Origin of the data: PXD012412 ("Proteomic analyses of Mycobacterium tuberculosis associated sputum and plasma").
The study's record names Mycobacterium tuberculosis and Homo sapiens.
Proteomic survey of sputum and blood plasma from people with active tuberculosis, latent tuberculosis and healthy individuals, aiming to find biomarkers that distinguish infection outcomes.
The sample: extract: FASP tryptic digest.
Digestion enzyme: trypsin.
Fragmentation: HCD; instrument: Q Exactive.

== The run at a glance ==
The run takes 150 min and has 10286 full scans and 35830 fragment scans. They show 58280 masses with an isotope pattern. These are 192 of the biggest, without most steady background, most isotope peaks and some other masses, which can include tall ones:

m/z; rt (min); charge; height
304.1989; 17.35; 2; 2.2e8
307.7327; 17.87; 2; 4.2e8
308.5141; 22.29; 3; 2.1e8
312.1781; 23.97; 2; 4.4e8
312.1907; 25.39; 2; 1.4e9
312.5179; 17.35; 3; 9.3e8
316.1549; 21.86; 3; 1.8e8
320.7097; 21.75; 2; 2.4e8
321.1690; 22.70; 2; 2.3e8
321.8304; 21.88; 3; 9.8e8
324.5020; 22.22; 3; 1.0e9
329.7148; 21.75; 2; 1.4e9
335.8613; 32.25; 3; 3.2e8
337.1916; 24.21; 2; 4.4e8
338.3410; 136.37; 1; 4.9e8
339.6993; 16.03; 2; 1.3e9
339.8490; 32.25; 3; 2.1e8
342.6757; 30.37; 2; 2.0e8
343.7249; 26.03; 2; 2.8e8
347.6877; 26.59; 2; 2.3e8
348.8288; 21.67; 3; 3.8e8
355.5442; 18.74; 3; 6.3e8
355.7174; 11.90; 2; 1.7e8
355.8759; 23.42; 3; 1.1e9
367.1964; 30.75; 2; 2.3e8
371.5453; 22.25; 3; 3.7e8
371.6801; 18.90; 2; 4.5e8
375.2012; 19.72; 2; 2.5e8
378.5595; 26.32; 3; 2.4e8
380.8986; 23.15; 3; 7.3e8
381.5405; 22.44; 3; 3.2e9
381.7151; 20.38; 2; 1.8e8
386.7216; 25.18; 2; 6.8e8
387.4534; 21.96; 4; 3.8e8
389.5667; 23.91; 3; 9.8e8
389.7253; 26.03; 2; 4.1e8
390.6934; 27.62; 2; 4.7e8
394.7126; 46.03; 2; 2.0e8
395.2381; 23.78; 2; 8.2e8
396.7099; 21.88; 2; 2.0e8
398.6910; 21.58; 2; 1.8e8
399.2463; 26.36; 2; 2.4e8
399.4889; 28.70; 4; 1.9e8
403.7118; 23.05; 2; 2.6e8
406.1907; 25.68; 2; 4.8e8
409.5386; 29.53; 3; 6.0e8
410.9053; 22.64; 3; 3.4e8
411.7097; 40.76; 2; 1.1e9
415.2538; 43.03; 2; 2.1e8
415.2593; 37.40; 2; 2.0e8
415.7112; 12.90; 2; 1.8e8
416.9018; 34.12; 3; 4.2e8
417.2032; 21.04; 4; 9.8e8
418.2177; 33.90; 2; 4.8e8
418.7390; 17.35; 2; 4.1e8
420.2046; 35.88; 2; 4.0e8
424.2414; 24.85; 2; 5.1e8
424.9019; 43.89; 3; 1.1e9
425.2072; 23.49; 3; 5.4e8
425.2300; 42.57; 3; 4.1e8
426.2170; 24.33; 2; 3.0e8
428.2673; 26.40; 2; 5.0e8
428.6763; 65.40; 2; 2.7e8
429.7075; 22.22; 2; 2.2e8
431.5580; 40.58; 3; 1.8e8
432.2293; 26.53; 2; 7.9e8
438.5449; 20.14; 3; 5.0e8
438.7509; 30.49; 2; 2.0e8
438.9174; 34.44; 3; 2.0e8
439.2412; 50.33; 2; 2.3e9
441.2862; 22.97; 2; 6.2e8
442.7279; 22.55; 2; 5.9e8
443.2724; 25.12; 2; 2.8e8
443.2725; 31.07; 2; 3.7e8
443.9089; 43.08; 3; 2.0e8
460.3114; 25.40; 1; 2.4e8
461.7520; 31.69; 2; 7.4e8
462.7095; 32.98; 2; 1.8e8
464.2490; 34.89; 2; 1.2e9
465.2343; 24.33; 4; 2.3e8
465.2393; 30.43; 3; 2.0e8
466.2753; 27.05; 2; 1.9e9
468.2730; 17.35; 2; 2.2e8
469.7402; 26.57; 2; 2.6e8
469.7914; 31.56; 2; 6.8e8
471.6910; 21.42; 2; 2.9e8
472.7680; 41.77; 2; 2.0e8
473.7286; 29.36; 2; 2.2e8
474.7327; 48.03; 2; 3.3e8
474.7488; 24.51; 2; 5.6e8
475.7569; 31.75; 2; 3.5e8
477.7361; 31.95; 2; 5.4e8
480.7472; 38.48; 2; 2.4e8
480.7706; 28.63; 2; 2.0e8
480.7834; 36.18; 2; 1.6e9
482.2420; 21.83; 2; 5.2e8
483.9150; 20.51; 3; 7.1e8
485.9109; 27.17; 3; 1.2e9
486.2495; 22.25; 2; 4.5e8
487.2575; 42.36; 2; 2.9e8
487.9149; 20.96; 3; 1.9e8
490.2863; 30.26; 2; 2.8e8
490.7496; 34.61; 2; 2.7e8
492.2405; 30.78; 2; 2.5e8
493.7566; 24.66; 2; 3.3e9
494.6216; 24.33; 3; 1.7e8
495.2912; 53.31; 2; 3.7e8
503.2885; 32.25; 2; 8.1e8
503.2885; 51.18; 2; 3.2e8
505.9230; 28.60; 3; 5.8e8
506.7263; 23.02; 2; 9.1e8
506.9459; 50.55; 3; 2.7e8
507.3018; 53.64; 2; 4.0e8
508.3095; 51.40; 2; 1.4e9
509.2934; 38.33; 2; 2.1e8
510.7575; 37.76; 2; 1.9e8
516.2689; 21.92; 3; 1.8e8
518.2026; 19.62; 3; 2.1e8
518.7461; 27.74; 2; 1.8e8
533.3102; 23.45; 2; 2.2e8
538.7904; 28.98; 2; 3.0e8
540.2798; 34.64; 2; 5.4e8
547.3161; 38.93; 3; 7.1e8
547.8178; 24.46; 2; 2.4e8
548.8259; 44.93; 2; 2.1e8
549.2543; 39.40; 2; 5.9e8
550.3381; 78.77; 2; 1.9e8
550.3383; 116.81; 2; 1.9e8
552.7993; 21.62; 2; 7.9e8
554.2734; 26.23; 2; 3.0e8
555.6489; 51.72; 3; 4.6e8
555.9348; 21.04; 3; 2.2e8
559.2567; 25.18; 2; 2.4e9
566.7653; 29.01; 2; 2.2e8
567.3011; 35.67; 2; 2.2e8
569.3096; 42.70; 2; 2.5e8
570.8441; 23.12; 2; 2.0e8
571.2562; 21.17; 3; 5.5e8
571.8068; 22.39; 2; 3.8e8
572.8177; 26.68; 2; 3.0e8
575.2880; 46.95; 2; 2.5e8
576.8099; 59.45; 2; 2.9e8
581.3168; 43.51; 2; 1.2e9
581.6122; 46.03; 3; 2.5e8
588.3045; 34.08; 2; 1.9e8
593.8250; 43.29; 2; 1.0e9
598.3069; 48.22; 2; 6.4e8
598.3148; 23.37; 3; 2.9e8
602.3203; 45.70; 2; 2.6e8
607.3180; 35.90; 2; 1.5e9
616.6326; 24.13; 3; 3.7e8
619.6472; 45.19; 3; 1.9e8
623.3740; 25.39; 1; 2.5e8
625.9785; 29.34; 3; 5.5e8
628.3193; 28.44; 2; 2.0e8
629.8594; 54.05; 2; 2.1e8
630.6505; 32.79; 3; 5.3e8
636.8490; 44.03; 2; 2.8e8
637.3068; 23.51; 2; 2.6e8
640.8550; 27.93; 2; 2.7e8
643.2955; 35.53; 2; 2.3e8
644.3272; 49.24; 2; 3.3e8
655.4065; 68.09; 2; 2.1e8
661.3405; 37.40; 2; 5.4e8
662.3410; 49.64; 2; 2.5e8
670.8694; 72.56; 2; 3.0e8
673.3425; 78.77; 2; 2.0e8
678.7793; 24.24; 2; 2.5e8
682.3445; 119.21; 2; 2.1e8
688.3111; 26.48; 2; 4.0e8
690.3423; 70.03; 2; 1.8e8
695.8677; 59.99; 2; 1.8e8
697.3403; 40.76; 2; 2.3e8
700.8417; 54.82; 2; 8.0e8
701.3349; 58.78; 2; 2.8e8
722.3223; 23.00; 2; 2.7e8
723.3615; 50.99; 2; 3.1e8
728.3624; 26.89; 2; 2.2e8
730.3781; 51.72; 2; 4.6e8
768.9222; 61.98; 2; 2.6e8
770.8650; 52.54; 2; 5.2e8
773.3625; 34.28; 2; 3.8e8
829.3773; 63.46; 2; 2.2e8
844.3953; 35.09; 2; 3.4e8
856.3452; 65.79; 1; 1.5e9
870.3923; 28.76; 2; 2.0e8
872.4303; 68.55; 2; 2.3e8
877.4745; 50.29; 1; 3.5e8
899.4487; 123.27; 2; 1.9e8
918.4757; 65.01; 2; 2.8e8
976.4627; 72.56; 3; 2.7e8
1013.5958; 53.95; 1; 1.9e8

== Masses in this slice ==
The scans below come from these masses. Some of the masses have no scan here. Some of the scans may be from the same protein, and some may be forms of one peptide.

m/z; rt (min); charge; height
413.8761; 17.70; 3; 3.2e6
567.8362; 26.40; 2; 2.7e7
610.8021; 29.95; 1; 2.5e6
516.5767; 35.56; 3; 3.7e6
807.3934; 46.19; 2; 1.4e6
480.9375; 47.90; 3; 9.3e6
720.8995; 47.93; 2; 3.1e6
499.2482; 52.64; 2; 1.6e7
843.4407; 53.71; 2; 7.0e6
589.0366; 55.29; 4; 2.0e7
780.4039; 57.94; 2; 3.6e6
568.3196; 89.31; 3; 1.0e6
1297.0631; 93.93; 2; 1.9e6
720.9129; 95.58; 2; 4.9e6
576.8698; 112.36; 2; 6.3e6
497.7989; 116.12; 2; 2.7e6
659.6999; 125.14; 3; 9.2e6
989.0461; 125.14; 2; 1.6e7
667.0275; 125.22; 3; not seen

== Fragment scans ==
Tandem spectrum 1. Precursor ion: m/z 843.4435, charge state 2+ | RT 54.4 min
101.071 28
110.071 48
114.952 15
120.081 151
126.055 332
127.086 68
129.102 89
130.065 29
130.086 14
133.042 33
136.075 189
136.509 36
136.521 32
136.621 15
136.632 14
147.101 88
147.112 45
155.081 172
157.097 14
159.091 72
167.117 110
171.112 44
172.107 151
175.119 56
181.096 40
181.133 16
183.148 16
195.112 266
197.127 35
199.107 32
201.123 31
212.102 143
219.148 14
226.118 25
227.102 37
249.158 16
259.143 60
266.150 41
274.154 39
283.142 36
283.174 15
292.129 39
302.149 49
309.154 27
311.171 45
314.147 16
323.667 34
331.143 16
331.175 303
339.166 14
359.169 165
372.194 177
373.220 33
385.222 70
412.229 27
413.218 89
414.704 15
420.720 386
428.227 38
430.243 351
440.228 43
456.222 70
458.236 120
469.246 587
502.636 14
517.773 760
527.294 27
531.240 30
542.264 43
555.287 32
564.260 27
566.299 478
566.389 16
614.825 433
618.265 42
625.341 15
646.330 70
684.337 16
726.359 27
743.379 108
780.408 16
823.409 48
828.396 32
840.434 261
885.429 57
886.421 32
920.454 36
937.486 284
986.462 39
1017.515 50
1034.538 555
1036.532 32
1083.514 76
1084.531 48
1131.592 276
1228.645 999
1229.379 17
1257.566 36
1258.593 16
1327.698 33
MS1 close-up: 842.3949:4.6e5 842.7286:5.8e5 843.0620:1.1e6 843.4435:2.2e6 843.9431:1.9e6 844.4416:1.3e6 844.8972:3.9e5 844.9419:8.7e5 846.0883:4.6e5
Proposed peptide: GPGFVPPPPPPPYGPGR
Assignment confidence: very strong
Marked peaks: y12 (1228.645), y10 2+ (517.773), y9 2+ (469.246), y10 (1034.538), y11 2+ (566.299), y12 2+ (614.825), y8 2+ (420.720), a5 (430.243), a4 (331.175), y9 (937.486), y11 (1131.592), internal-PP (195.112), y8 (840.434), imm(Y) (136.075), b2 (155.081), b4 (359.169), imm(F) (120.081), b3 (212.102), b5 (458.236), internal-PP-CO (167.117), y7 (743.379), y6 (646.330), a2 (127.086), y1 (175.119), y10-NH3 (1017.515), internal-PGF (302.149), y8-NH3 (823.409), b5-H2O (440.228), y9-NH3 (920.454), internal-VP (197.127), b6 (555.287), y7-NH3 (726.359), a6 (527.294)

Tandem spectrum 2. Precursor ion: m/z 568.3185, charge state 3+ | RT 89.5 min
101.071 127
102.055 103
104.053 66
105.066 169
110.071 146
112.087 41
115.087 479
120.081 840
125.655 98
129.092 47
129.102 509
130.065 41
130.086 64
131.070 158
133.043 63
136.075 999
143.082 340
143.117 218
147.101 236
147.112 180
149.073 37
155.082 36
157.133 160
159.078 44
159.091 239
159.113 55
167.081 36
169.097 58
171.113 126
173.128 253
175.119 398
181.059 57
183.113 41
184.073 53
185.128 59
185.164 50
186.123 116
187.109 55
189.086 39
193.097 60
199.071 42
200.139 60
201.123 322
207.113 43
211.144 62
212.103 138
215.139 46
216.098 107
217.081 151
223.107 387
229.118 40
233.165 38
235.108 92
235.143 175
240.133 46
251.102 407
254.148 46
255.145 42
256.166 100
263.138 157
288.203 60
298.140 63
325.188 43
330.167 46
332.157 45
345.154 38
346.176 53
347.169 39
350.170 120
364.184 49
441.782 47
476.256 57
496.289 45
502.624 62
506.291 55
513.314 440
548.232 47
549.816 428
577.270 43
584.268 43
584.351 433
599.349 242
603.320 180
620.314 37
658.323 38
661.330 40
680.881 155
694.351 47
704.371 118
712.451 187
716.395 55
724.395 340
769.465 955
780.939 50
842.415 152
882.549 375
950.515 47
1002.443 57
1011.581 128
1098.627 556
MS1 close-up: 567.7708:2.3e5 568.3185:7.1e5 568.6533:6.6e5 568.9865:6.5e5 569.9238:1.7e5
Proposed peptide: AALSYVSEIGKAPLQR
Assignment confidence: very strong
Marked peaks: imm(Y) (136.075), y7 (769.465), y10 (1098.627), a2 (115.087), y4 (513.314), y5 (584.351), y10 2+ (549.816), internal-SY (251.102), y1 (175.119), internal-SY-CO (223.107), y8 (882.549), b2 (143.082), y13 2+ (724.395), internal-LS (201.123), internal-LS-CO (173.128), y11 2+ (599.349), internal-IG-CO (143.117), y6 (712.451), internal-YV-CO (235.143), internal-AL-CO (157.133), internal-YV (263.138), y12 2+ (680.881), internal-SE (217.081), y9 (1011.581), imm(Q) (101.071), internal-IG (171.113), internal-SYV (350.170), internal-GK (186.123), imm(E) (102.055), b3 (256.166), internal-PL (211.144), internal-KA (200.139), internal-AL (185.128), internal-AP (169.097), internal-VS-CO (159.113), internal-VS (187.109), internal-LSY-H2O (346.176), y14 2+ (780.939), internal-LSY (364.184), y8 2+ (441.782), internal-SEI (330.167), y4-NH3 (496.289), internal-SYV-H2O (332.157), b4-H2O (325.188), internal-SE-H2O (199.071), internal-LS-H2O (183.113), imm(R-NH3) (112.087), internal-SE-CO (189.086)

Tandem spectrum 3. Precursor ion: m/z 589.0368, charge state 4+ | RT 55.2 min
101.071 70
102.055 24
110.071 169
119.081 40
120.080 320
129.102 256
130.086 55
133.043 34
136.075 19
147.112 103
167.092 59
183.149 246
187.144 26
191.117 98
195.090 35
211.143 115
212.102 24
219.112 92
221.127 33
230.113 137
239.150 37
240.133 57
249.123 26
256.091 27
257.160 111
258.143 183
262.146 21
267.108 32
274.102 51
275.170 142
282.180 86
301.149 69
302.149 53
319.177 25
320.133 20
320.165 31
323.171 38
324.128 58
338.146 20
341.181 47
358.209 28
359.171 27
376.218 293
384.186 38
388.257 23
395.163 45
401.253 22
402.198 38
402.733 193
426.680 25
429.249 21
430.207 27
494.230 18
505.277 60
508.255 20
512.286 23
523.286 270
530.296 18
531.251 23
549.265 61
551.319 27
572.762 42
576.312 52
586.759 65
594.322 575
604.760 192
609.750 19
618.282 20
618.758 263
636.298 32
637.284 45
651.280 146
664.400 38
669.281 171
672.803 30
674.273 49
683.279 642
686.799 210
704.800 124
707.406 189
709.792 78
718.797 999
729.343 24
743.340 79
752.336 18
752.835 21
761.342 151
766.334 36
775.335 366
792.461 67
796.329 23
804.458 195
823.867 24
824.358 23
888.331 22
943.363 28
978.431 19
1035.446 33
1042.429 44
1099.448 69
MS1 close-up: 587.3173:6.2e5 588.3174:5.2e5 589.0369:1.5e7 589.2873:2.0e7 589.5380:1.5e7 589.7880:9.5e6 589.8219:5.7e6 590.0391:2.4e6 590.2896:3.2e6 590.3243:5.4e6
Proposed peptide: KGDTFSC(cam)M(ox)VGHEALPLAFTQK
Assignment confidence: very strong
Marked peaks: b13 2+ (718.797), b12 2+ (683.279), y5 (594.322), b14 2+ (775.335), imm(F) (120.080), y3 (376.218), y4 (523.286), b11 2+ (618.758), y1-H2O (129.102), internal-LP-CO (183.149), y7 (804.458), y7 2+ (402.733), y6 (707.406), y2-NH3 (258.143), imm(H) (110.071), y2 (275.170), internal-TQ (230.113), internal-LP (211.143), y2-H2O (257.160), y1 (147.112), internal-AF-CO (191.117), internal-AF (219.112), internal-ALP (282.180), b13-H2O 2+ (709.792), imm(Q) (101.071), b3 (301.149), b10 (1099.448), b5 (549.265), y4-H2O (505.277), internal-GHE (324.128), y1-NH3 (130.086), y5-H2O (576.312), internal-GDT (274.102), b12-H2O 2+ (674.273), internal-GHEA (395.163), b9 (1042.429), b4 (402.198), b4-H2O (384.186), b14-H2O 2+ (766.334), imm(C(cam)) (133.043), b10-CH4SO (1035.446), internal-TF-CO (221.127), b6 (636.298), internal-HE (267.108), y3-H2O (358.209), b8 (943.363), internal-GDT-H2O (256.091), internal-TF (249.123), internal-TQ-H2O (212.102), b15 2+ (823.867), imm(E) (102.055), b5-H2O (531.251), b7 (796.329), y4 2+ (262.146), internal-PLAF (429.249), internal-HEA (338.146), b6-H2O (618.282), internal-HEA-H2O (320.133), b11-H2O 2+ (609.750), b9-CH4SO (978.431), internal-PLAFT (530.296)

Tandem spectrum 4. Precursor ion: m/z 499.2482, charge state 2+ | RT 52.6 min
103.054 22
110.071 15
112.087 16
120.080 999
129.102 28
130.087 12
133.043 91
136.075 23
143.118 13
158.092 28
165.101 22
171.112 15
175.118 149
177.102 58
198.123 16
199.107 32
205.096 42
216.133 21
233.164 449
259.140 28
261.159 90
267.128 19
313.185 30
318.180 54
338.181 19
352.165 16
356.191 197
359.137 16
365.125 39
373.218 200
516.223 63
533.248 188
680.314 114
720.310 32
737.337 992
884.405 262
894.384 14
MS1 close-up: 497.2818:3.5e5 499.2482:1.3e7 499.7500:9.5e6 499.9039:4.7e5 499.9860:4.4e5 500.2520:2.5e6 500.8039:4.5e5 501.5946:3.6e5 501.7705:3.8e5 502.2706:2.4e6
Proposed peptide: LFGFC(cam)PTR
Assignment confidence: very strong
Marked peaks: imm(F) (120.080), y6 (737.337), a2 (233.164), y7 (884.405), y3 (373.218), y3-NH3 (356.191), y4 (533.248), y1 (175.118), y5 (680.314), imm(C(cam)) (133.043), b2 (261.159), y4-NH3 (516.223), internal-FG-CO (177.102), b3 (318.180), internal-FG (205.096), internal-GFC(cam) (365.125), internal-PT (199.107), y6-NH3 (720.310), y2-NH3 (259.140), y1-NH3 (158.092), y4 2+ (267.128), internal-C(cam)PT (359.137), imm(R-NH3) (112.087), internal-FGF (352.165), internal-PT-CO (171.112)

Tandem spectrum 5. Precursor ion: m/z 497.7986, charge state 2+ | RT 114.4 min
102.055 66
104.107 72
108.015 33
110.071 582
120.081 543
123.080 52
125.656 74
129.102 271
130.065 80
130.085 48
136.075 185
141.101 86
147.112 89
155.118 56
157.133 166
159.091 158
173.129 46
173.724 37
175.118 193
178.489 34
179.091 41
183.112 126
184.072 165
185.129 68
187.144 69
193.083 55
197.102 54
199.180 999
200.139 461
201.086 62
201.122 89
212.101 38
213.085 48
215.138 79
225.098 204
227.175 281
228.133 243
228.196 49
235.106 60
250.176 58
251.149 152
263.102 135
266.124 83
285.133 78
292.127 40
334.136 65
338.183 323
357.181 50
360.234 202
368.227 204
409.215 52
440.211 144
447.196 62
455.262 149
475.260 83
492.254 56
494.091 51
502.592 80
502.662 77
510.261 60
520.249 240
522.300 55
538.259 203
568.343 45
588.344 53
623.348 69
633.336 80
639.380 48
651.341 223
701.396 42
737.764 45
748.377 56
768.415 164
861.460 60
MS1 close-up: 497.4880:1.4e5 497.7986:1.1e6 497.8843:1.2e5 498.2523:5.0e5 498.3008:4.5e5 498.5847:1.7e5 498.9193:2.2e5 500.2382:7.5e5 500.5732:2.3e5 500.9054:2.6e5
Proposed peptide: LLEALSHLV
Assignment confidence: very strong
Marked peaks: a2 (199.180), imm(H) (110.071), internal-LSH (338.183), b2 (227.175), y4 2+ (228.133), y3 (368.227), y7 (768.415), y4 (455.262), imm(E) (102.055), internal-ALSH (409.215), y6 (639.380), y5 (568.343)

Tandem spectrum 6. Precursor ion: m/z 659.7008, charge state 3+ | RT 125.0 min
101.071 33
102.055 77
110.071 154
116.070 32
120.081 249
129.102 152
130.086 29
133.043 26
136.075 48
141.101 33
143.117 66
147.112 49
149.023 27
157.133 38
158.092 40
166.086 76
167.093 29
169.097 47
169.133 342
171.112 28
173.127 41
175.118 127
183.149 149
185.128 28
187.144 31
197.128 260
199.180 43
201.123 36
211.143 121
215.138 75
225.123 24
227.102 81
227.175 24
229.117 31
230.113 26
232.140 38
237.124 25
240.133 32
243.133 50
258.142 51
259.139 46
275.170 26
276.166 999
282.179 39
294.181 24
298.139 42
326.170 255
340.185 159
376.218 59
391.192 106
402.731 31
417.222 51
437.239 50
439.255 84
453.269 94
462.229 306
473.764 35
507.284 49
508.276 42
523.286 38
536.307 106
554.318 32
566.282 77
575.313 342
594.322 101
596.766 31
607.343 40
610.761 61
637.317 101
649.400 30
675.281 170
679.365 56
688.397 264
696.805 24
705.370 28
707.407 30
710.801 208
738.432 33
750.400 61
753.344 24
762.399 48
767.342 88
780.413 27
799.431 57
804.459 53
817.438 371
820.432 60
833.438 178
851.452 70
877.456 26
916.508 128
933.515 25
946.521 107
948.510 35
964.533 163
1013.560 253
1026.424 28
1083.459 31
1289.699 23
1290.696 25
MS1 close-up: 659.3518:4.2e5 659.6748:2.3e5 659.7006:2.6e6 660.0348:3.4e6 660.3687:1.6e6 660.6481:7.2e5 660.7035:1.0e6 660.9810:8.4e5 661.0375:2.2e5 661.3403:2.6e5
Proposed peptide: APEPLELTLPVELLADTR
Assignment confidence: very strong
Marked peaks: y2 (276.166), y7 (817.438), internal-PV-CO (169.133), y5 (575.313), y4 (462.229), y6 (688.397), internal-PV (197.128), internal-PVE (326.170), y9 (1013.560), b8-H2O (833.438), b9 (964.533), internal-EPL (340.185), internal-PL-CO (183.149), y8 (916.508), y1 (175.118), internal-PL (211.143), b9-H2O (946.521), y3 (391.192), b6 (637.317), internal-PLEL (453.269), internal-LPVE (439.255), internal-PE (227.102), internal-PEPLE (566.282), imm(E) (102.055), internal-LT (215.138), b8 (851.452), b7 (750.400), y7-H2O (799.431), internal-PEPLEL (679.365), internal-LE (243.133), internal-PEPL (437.239), y9 2+ (507.284), b2 (169.097), y2-NH3 (259.139), internal-LL-CO (199.180), b3 (298.139), b5 (508.276), y1-NH3 (158.092), internal-LA-CO (157.133), internal-VE-CO (201.123), a2 (141.101), internal-PLELT (554.318), internal-VE (229.117), internal-LT-CO (187.144), internal-LA (185.128), b12 isotope (1290.696), internal-LE-H2O (225.123), internal-LL (227.175), b12 (1289.699)

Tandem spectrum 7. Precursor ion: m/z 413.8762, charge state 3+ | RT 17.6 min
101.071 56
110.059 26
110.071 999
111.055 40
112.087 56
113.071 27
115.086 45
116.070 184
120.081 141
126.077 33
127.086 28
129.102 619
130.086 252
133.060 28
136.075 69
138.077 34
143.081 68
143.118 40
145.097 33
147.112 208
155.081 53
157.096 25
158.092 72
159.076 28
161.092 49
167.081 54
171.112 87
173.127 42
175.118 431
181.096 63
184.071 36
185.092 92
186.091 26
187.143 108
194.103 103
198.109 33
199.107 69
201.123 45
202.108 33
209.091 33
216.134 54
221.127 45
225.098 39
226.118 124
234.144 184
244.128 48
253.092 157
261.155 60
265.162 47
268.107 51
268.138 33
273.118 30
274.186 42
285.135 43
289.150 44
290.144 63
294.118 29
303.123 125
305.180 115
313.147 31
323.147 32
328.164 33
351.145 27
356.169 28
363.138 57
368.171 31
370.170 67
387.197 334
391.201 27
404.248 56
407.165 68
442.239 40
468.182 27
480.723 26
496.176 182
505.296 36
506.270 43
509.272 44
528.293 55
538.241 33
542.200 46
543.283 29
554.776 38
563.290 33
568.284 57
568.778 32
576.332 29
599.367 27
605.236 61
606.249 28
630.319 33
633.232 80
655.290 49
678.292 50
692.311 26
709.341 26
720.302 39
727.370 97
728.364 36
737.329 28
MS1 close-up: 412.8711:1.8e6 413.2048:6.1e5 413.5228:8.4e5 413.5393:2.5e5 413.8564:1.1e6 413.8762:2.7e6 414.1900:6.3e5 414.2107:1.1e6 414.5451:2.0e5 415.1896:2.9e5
Proposed peptide: NNQRPSGVPDR
Assignment confidence: very strong
Marked peaks: y1 (175.118), y3 (387.197), y3 2+ (194.103), y7 (727.370), y1-NH3 (158.092), y3-NH3 (370.170), y2 (290.144), imm(Q) (101.071), imm(R-NH3) (112.087), y9 2+ (506.270), y8 2+ (442.239), y10-NH3 2+ (554.776), y6 (630.319), y10 2+ (563.290), y2-NH3 (273.118), y5 (543.283), b7-NH3 (737.329)

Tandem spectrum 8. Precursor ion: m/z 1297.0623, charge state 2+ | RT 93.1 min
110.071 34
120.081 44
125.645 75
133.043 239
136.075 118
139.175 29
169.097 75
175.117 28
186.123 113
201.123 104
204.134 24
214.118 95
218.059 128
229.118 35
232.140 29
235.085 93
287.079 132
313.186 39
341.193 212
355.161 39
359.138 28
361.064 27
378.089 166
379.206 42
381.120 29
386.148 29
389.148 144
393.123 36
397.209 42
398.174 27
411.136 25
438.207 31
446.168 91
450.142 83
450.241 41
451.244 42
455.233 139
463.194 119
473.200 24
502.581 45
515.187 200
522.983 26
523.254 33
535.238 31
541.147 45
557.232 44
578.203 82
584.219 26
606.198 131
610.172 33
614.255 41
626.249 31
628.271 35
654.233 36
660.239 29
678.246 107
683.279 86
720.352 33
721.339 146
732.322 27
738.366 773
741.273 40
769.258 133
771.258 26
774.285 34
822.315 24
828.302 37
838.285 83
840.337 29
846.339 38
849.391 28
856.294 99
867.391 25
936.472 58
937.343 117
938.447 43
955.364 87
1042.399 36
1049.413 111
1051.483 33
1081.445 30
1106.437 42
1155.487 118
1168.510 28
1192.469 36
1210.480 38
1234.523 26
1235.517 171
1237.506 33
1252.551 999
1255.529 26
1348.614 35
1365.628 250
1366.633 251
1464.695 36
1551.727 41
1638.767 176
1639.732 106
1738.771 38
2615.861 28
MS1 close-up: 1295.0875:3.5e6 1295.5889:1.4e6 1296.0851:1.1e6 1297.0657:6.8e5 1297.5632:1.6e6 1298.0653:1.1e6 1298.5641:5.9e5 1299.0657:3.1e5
Proposed peptide: DLC(cam)GC(cam)YSVSSVLPGC(cam)AEPWNHGK
Assignment confidence: very strong
Marked peaks: y11 (1252.551), y6 (738.366), y12 isotope (1366.633), y12 (1365.628), imm(C(cam)) (133.043), y3 (341.193), internal-PGC(cam)AE (515.187), y15 (1638.767), y11-NH3 (1235.517), internal-C(cam)GC(cam) (378.089), y6-NH3 (721.339), b3 (389.148), y4 (455.233), b6 (769.258), b5 (606.198), internal-C(cam)G (218.059), imm(Y) (136.075), y10 (1155.487), b8-H2O (937.343), y2-H2O (186.123), a2 (201.123), b7 (856.294), b4 (446.168), b8 (955.364), b7-H2O (838.285), a5 (578.203), y8 (938.447), y14 (1551.727), b11-H2O (1210.480), a7 (828.302), y13 (1464.695), b9 (1042.399), b2 (229.118), y12-NH3 (1348.614), imm(H) (110.071), internal-PWNH (535.238), y4-NH3 (438.207), y9-NH3 (1081.445), internal-GC(cam)Y (381.120), internal-PGC(cam)A (386.148), y7-H2O (849.391), y11-H2O (1234.523), y2 (204.134)

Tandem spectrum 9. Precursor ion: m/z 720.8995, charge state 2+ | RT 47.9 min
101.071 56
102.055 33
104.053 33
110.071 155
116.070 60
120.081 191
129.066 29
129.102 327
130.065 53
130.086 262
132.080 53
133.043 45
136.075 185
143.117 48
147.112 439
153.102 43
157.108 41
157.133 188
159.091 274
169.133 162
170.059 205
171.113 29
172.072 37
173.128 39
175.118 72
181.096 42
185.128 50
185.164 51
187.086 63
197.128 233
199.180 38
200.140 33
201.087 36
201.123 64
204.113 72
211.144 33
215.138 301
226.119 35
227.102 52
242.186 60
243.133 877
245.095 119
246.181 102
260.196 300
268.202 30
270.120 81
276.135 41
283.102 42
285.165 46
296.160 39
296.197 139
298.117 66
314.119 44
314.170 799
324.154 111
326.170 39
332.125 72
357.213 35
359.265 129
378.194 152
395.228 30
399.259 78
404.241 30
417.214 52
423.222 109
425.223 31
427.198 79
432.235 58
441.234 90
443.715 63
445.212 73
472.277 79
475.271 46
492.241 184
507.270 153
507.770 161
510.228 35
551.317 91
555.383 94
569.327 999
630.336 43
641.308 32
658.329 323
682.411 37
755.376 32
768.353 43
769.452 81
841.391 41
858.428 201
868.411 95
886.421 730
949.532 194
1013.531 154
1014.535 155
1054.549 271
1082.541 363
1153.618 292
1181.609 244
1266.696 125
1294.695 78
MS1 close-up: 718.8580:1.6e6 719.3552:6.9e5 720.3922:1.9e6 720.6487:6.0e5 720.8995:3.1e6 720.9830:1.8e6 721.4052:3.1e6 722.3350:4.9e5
Proposed peptide: RQFPEPMPVVLK
Assignment confidence: very strong
Marked peaks: b7 (886.421), y1 (147.112), b9 (1082.541), y1-H2O (129.102), b5 (658.329), y2 (260.196), a10 (1153.618), a9 (1054.549), y1-NH3 (130.086), b10 (1181.609), a7 (858.428), imm(F) (120.081), b8 2+ (492.241), b6 2+ (378.194), internal-PVV (296.197), y3 (359.265), y11-H2O (1266.696), internal-PEP (324.154), b7-H2O (868.411), y5 (555.383), b11 (1294.695), b7 2+ (443.715), y2-H2O (242.186), b3 (432.235), imm(Q) (101.071), b2 (285.165), a5 (630.336), imm(M) (104.053), imm(E) (102.055), b5-NH3 (641.308), b6 (755.376), internal-PMPV (425.223), a3 (404.241)

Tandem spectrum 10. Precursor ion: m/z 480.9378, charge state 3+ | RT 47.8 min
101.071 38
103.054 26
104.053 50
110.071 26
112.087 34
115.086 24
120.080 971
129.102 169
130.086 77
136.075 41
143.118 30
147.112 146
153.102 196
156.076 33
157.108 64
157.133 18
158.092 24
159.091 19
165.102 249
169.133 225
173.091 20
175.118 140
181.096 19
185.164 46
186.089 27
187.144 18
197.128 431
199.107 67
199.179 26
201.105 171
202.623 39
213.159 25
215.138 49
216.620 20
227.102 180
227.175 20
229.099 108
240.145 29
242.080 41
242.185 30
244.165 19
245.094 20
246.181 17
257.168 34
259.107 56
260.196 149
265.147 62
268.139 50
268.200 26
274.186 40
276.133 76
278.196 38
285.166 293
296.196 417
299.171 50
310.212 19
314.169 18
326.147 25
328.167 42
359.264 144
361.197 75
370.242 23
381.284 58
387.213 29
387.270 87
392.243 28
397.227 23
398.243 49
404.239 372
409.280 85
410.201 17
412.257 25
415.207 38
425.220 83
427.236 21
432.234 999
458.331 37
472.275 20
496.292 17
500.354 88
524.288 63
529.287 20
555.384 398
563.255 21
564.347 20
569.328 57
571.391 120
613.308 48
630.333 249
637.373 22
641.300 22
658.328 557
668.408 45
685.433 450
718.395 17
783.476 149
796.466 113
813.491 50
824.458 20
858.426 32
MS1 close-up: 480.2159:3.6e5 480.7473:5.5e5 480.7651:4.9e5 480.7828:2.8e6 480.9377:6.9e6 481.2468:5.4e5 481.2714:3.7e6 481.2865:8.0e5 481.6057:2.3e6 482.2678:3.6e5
Same neutral mass as scan 9, at another charge and at about the same time. Recurring here: scan 9's b2, b3, b5, y1, y2, y3 and y5.
Proposed peptide: RQFPEPMPVVLK
Assignment confidence: very strong
Marked peaks: b3 (432.234), imm(F) (120.080), b5 (658.328), internal-PV (197.128), internal-PVV (296.196), y5 (555.384), a3 (404.239), b2 (285.166), a5 (630.333), internal-PV-CO (169.133), internal-PE (227.102), internal-PM-CO (201.105), y1-H2O (129.102), y7 (783.476), y2 (260.196), y1 (147.112), y3 (359.264), internal-PM (229.099), internal-PVVL (409.280), internal-PMPV (425.220), y1-NH3 (130.086), internal-QF (276.133), internal-PE-CO (199.107), internal-PMPVV (524.288), b4 2+ (265.147), imm(M) (104.053), b2-NH3 (268.139), internal-VL-CO (185.164), internal-MPV (328.167), y5 2+ (278.196), imm(Q) (101.071), b3-NH3 (415.207), y4 (458.331), a2 (257.168), imm(R-NH3) (112.087), y2-H2O (242.185), y7 2+ (392.243), internal-VL (213.159), internal-PMPVVL (637.373), b5-NH3 (641.300), internal-MPVV (427.236), b3 2+ (216.620), b4 (529.287)

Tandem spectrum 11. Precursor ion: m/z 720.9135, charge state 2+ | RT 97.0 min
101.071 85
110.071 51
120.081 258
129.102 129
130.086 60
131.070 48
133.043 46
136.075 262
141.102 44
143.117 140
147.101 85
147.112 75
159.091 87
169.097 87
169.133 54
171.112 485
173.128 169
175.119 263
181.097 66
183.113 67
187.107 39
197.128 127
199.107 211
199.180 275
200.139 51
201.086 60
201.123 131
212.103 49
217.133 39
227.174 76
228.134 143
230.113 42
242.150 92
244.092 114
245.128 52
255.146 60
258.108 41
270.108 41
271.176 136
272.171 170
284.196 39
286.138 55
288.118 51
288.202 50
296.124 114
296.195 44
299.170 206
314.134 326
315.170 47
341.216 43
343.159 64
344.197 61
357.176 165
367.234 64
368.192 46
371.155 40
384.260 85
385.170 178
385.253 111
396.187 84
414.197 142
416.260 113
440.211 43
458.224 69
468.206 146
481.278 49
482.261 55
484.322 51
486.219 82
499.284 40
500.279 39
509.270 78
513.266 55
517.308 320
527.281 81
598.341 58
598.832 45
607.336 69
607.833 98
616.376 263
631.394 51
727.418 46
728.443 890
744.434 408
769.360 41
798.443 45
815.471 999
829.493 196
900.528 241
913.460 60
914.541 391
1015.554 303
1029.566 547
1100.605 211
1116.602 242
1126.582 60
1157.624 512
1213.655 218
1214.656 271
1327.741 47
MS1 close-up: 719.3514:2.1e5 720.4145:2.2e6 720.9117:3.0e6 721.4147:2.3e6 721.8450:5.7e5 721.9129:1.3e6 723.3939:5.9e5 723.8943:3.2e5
Proposed peptide: LGLGADVAQVTGALR
Assignment confidence: very strong
Marked peaks: y8 (815.471), y10 (1029.566), y12 (1157.624), b2 (171.112), y7 (744.434), y9 (914.541), y5 (517.308), y1 (175.119), y6 (616.376), y11 (1100.605), internal-VAQ (299.170), internal-LGAD (357.176), internal-GLG (228.134), internal-DVAQ (414.197), a2 (143.117), y2-NH3 (271.176), internal-GAD (244.092), y4 (416.260), internal-LGA (242.150), imm(Q) (101.071), b6 (527.281), b6-H2O (509.270), internal-GADV (343.159), internal-ADV (286.138), y2 (288.202), internal-TGA-H2O (212.103), y14 (1327.741), y8-NH3 (798.443), b4 (341.216), internal-TGA (230.113), a6 (499.284), y5-NH3 (500.279), b3 (284.196)

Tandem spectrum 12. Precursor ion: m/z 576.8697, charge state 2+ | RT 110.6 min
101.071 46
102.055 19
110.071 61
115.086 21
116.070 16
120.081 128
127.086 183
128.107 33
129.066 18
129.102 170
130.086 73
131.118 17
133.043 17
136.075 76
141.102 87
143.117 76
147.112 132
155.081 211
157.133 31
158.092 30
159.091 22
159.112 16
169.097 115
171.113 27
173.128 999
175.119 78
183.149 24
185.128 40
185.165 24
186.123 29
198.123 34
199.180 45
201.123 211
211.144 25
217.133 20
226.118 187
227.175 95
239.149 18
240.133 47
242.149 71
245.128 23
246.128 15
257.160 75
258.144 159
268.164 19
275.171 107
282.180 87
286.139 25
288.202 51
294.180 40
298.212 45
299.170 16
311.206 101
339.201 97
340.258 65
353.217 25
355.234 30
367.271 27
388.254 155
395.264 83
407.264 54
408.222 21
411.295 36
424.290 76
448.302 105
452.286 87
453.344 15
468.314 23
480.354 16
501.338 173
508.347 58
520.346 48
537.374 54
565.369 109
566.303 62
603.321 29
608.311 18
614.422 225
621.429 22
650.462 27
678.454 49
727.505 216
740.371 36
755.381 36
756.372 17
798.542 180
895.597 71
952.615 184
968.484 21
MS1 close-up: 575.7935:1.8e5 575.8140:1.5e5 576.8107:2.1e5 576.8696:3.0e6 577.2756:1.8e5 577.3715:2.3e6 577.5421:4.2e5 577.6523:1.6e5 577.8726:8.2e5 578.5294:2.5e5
Proposed peptide: SLGPALLLLQK
Assignment confidence: very strong
Marked peaks: a2 (173.128), y5 (614.422), y6 (727.505), internal-GP (155.081), b2 (201.123), internal-GPA (226.118), y9 (952.615), internal-GP-CO (127.086), y7 (798.542), y4 (501.338), y1-H2O (129.102), b3 (258.144), y3 (388.254), y1 (147.112), internal-PA (169.097), y2 (275.171), y8 2+ (448.302), internal-LGPA (339.201), internal-LL (227.175), internal-PA-CO (141.102), internal-PAL (282.180), internal-PALL (395.264), internal-LG-CO (143.117), y2-H2O (257.160), y1-NH3 (130.086), internal-LQ (242.149), y8 (895.597), internal-LLL (340.258), internal-PALLL (508.347), b3-H2O (240.133), imm(Q) (101.071), internal-LL-CO (199.180), internal-ALL (298.212), internal-AL (185.128), internal-ALLL (411.295), internal-AL-CO (157.133), internal-LLQ (355.234), internal-LG (171.113), internal-LLLQ (468.314), internal-PALLLL (621.429), b5-H2O (408.222), internal-LGP (268.164), internal-LLLL (453.344)

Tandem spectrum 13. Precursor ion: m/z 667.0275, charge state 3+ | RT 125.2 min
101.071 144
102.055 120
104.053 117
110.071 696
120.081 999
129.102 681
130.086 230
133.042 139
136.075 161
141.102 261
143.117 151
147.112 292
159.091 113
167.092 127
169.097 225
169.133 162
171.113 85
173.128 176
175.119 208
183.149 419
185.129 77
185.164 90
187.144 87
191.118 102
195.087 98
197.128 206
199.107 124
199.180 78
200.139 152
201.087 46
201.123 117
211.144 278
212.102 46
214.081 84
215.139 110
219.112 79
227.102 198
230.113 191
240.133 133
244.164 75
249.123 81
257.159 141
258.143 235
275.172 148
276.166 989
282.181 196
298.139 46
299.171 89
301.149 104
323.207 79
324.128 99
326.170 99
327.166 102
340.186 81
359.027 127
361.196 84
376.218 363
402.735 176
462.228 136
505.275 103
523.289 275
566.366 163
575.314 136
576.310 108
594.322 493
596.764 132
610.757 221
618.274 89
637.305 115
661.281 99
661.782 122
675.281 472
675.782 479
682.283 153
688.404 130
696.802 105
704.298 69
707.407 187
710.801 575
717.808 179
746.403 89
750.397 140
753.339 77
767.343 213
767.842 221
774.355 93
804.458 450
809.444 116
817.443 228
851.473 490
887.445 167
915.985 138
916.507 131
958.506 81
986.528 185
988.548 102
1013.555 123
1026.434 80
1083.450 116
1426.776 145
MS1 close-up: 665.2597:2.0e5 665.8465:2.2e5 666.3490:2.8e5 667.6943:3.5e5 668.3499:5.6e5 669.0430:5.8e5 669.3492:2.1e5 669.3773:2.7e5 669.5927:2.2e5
Relative to scan 6, this peptide measures about 21.98 Da heavier. Shared peaks include that scan's y1, y2, y4, y5, y6, y7, y8 and y9.
Proposed peptide: APEPLELTLPVELLADTR with a sodium ion in place of a proton (+21.982 Da) (unlocalised)
Assignment confidence: strong
Marked peaks: y2 (276.166), y15 2+ (851.473), a2 (141.102), y7 (817.443), b2 (169.097), y1 (175.119), y16 2+ (915.985), y4 (462.228), y5 (575.314), y8 (916.507), y6 (688.404), y9 (1013.555), imm(E) (102.055), y13 2+ (746.403), b3 (298.139)

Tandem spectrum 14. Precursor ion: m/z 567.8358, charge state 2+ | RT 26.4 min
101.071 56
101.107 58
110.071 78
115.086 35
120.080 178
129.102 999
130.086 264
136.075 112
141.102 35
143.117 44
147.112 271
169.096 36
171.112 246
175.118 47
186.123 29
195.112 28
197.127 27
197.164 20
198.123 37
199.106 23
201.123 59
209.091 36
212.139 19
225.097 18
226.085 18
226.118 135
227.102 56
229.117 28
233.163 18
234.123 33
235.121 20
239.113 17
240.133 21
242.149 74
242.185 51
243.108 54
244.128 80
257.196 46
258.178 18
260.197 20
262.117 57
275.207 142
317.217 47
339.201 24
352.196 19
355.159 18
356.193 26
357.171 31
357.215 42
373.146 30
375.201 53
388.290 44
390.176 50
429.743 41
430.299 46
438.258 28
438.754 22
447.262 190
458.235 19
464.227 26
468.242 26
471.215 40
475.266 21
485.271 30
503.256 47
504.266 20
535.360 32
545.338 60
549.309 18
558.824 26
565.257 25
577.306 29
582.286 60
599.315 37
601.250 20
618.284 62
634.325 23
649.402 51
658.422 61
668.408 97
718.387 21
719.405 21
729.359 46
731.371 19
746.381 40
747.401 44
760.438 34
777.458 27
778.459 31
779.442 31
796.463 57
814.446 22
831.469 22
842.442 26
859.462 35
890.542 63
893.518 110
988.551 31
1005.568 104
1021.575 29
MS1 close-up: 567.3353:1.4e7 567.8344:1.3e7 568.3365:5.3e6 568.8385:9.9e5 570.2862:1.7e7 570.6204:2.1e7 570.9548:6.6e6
Proposed peptide: LGAPQTHLGLK
Assignment confidence: very strong
Marked peaks: y1-H2O (129.102), y1 (147.112), y1-NH3 (130.086), b2 (171.112), y8 2+ (447.262), internal-GAP (226.118), y8 (893.518), y6 (668.408), imm(H) (110.071), b3 (242.149), imm(K) (101.107), y7 (796.463), imm(Q) (101.071), y2-H2O (242.185), y3 (317.217), y4 (430.299), a2 (143.117), y7-NH3 (779.442), b10 (988.551), y7-H2O (778.459), internal-PQTHL (577.306), y10 (1021.575), y8-H2O 2+ (438.258), precursor-H2O 2+ (558.824), internal-PQTH (464.227), b4 (339.201), internal-PQTHLG (634.325), y8-NH3 2+ (438.754), y2 (260.197), internal-THL (352.196)
Apparently also in the isolation window: KDLQNFLKK (2+, m/z 567.34): b2 (244.128), y2 (275.207), y3 (388.290), b4 (485.271), y4 (535.360), b5 (599.315), y5 (649.402), b6 (746.381), y6 (777.458), b7 (859.462), y7 (890.542), y8 (1005.568)

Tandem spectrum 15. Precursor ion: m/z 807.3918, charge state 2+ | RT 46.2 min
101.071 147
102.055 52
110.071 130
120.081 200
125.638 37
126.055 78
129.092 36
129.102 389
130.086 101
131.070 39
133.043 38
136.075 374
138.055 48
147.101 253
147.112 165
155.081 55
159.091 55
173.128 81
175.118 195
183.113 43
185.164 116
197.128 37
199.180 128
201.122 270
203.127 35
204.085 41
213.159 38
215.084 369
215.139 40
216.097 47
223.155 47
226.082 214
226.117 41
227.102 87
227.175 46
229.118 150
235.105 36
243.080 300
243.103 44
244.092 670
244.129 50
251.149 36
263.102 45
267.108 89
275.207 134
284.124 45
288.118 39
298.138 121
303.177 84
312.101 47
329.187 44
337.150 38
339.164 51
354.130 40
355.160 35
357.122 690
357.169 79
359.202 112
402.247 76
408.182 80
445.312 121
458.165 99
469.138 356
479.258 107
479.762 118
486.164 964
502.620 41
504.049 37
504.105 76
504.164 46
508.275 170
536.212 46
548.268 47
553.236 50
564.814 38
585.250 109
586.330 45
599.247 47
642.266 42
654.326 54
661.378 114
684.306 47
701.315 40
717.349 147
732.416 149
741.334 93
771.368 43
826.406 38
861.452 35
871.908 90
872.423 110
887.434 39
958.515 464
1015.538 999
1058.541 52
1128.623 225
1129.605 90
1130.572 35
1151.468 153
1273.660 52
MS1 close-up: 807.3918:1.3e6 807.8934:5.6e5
Proposed peptide: C(pyrocam)VNELGPEASEAVKK
Assignment confidence: moderate
Marked peaks: y10 (1015.538), b4 (486.164), b3 (357.122), internal-NE (244.092), y9 (958.515), y1-H2O (129.102), a2 (215.084), b4-NH3 (469.138), b2 (243.080), y11 (1128.623), internal-NE-H2O (226.082), y10 2+ (508.275), y1 (147.112), b11-H2O (1151.468), y7 (732.416), y2 (275.207), internal-PEA (298.138), y4 (445.312), y9 2+ (479.762), internal-PEASEA (585.250), y1-NH3 (130.086), internal-PE (227.102), internal-GP (155.081), imm(E) (102.055), b5 (599.247), internal-NE-CO (216.097), internal-GPE (284.124), internal-EAS (288.118), y11 2+ (564.814), internal-GPEA (355.160)

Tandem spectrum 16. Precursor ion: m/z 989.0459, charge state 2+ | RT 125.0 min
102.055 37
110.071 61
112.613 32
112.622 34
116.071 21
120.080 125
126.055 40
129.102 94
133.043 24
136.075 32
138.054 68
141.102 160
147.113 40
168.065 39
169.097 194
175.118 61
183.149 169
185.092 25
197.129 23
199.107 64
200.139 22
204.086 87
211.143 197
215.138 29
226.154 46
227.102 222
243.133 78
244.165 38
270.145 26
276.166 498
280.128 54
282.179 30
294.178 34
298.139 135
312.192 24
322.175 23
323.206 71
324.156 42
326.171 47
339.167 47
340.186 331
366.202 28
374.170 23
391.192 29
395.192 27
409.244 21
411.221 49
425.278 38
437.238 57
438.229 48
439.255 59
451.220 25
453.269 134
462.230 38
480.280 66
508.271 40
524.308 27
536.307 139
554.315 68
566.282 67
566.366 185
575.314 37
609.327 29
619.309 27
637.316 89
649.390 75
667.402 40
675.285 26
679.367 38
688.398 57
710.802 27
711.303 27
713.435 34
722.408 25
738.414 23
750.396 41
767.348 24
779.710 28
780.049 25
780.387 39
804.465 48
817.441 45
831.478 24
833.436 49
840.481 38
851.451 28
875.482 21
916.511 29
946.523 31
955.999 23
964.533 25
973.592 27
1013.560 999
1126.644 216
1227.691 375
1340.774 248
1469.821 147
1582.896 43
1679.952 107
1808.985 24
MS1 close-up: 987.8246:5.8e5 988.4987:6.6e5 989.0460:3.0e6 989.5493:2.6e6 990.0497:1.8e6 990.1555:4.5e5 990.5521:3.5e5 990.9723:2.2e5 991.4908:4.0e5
Same neutral mass as scan 6, at another charge and at about the same time. The peaks in common include that scan's y2, y3, y4, y5, y6, y7, y8 and y9.
Proposed peptide: APEPLELTLPVELLADTR
Assignment confidence: very strong
Marked peaks: y9 (1013.560), y2 (276.166), y11 (1227.691), internal-EPL (340.186), y12 (1340.774), internal-PE (227.102), y10 (1126.644), internal-PL (211.143), b2 (169.097), internal-PL-CO (183.149), a2 (141.102), y13 (1469.821), b3 (298.139), internal-PLEL (453.269), y15 (1679.952), b6 (637.316), internal-LE (243.133), internal-PLELT (554.315), internal-PEPLE (566.282), a5 (480.280), internal-PE-CO (199.107), y1 (175.118), internal-LPVE (439.255), y6 (688.398), internal-PEPL (437.238), b3-H2O (280.128), b8-H2O (833.436), internal-PVE (326.171), y7 (817.441), y14 (1582.896), internal-PEP (324.156), b7 (750.396), internal-PLELTL (667.402), b5 (508.271), internal-LTLP (425.278), internal-PEPLEL (679.367), y4 (462.230), y15 2+ (840.481), imm(E) (102.055), y5 (575.314), internal-TLP-H2O (294.178), b9-H2O (946.523), internal-LT (215.138), a6 (609.327), y3 (391.192), y8 (916.511), b8 (851.451), b6-H2O (619.309), b4 (395.192), a3 (270.145), a7 (722.408), b9 (964.533), y16 (1808.985), y15-H2O 2+ (831.478), internal-TLP (312.192), y3-NH3 (374.170), internal-EPL-H2O (322.175), internal-PV (197.129)

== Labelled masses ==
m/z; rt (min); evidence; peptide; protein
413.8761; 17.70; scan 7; NNQRPSGVPDR; IGLV1-47 (or a close relative)
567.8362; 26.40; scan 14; LGAPQTHLGLK; EFHD2 (or a close relative)
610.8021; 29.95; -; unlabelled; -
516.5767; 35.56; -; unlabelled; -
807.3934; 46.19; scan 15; C(pyrocam)VNELGPEASEAVKK (uncertain); SCGB3A2, if the peptide is right
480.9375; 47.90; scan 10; RQFPEPMPVVLK; BPIFB2
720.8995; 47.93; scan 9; RQFPEPMPVVLK; BPIFB2
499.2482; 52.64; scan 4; LFGFC(cam)PTR; MMP9
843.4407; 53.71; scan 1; GPGFVPPPPPPPYGPGR; SMR3B
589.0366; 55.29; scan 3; KGDTFSC(cam)M(ox)VGHEALPLAFTQK; IGHA1
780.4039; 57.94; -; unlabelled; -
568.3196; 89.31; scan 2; AALSYVSEIGKAPLQR; BPIFB2
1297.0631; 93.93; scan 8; DLC(cam)GC(cam)YSVSSVLPGC(cam)AEPWNHGK; IGHA1
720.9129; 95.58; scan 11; LGLGADVAQVTGALR; MMP9
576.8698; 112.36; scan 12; SLGPALLLLQK; MMP9
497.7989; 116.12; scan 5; LLEALSHLV; SCGB3A2
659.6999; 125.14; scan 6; APEPLELTLPVELLADTR; BPIFB2
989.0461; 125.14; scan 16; APEPLELTLPVELLADTR; BPIFB2
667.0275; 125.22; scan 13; APEPLELTLPVELLADTR with a sodium ion in place of a proton (+21.982 Da) (unlocalised); BPIFB2

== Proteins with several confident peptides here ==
- Scans 2, 6, 9, 10, 13 and 16: 3 peptides of BPI fold-containing family B member 2 (BPIFB2, Q8N4F0). These scans cover residues 32-47, 104-121 and 306-317 of its 458 residues.
- Scans 3 and 8: 2 peptides of Immunoglobulin heavy constant alpha 1 (IGHA1, P01876). These scans cover residues 178-200 and 307-327 of its 398 residues.
- Scans 4, 11 and 12: 3 peptides of Matrix metalloproteinase-9 (MMP9, P14780). These scans cover residues 66-76, 325-332 and 604-618 of its 707 residues.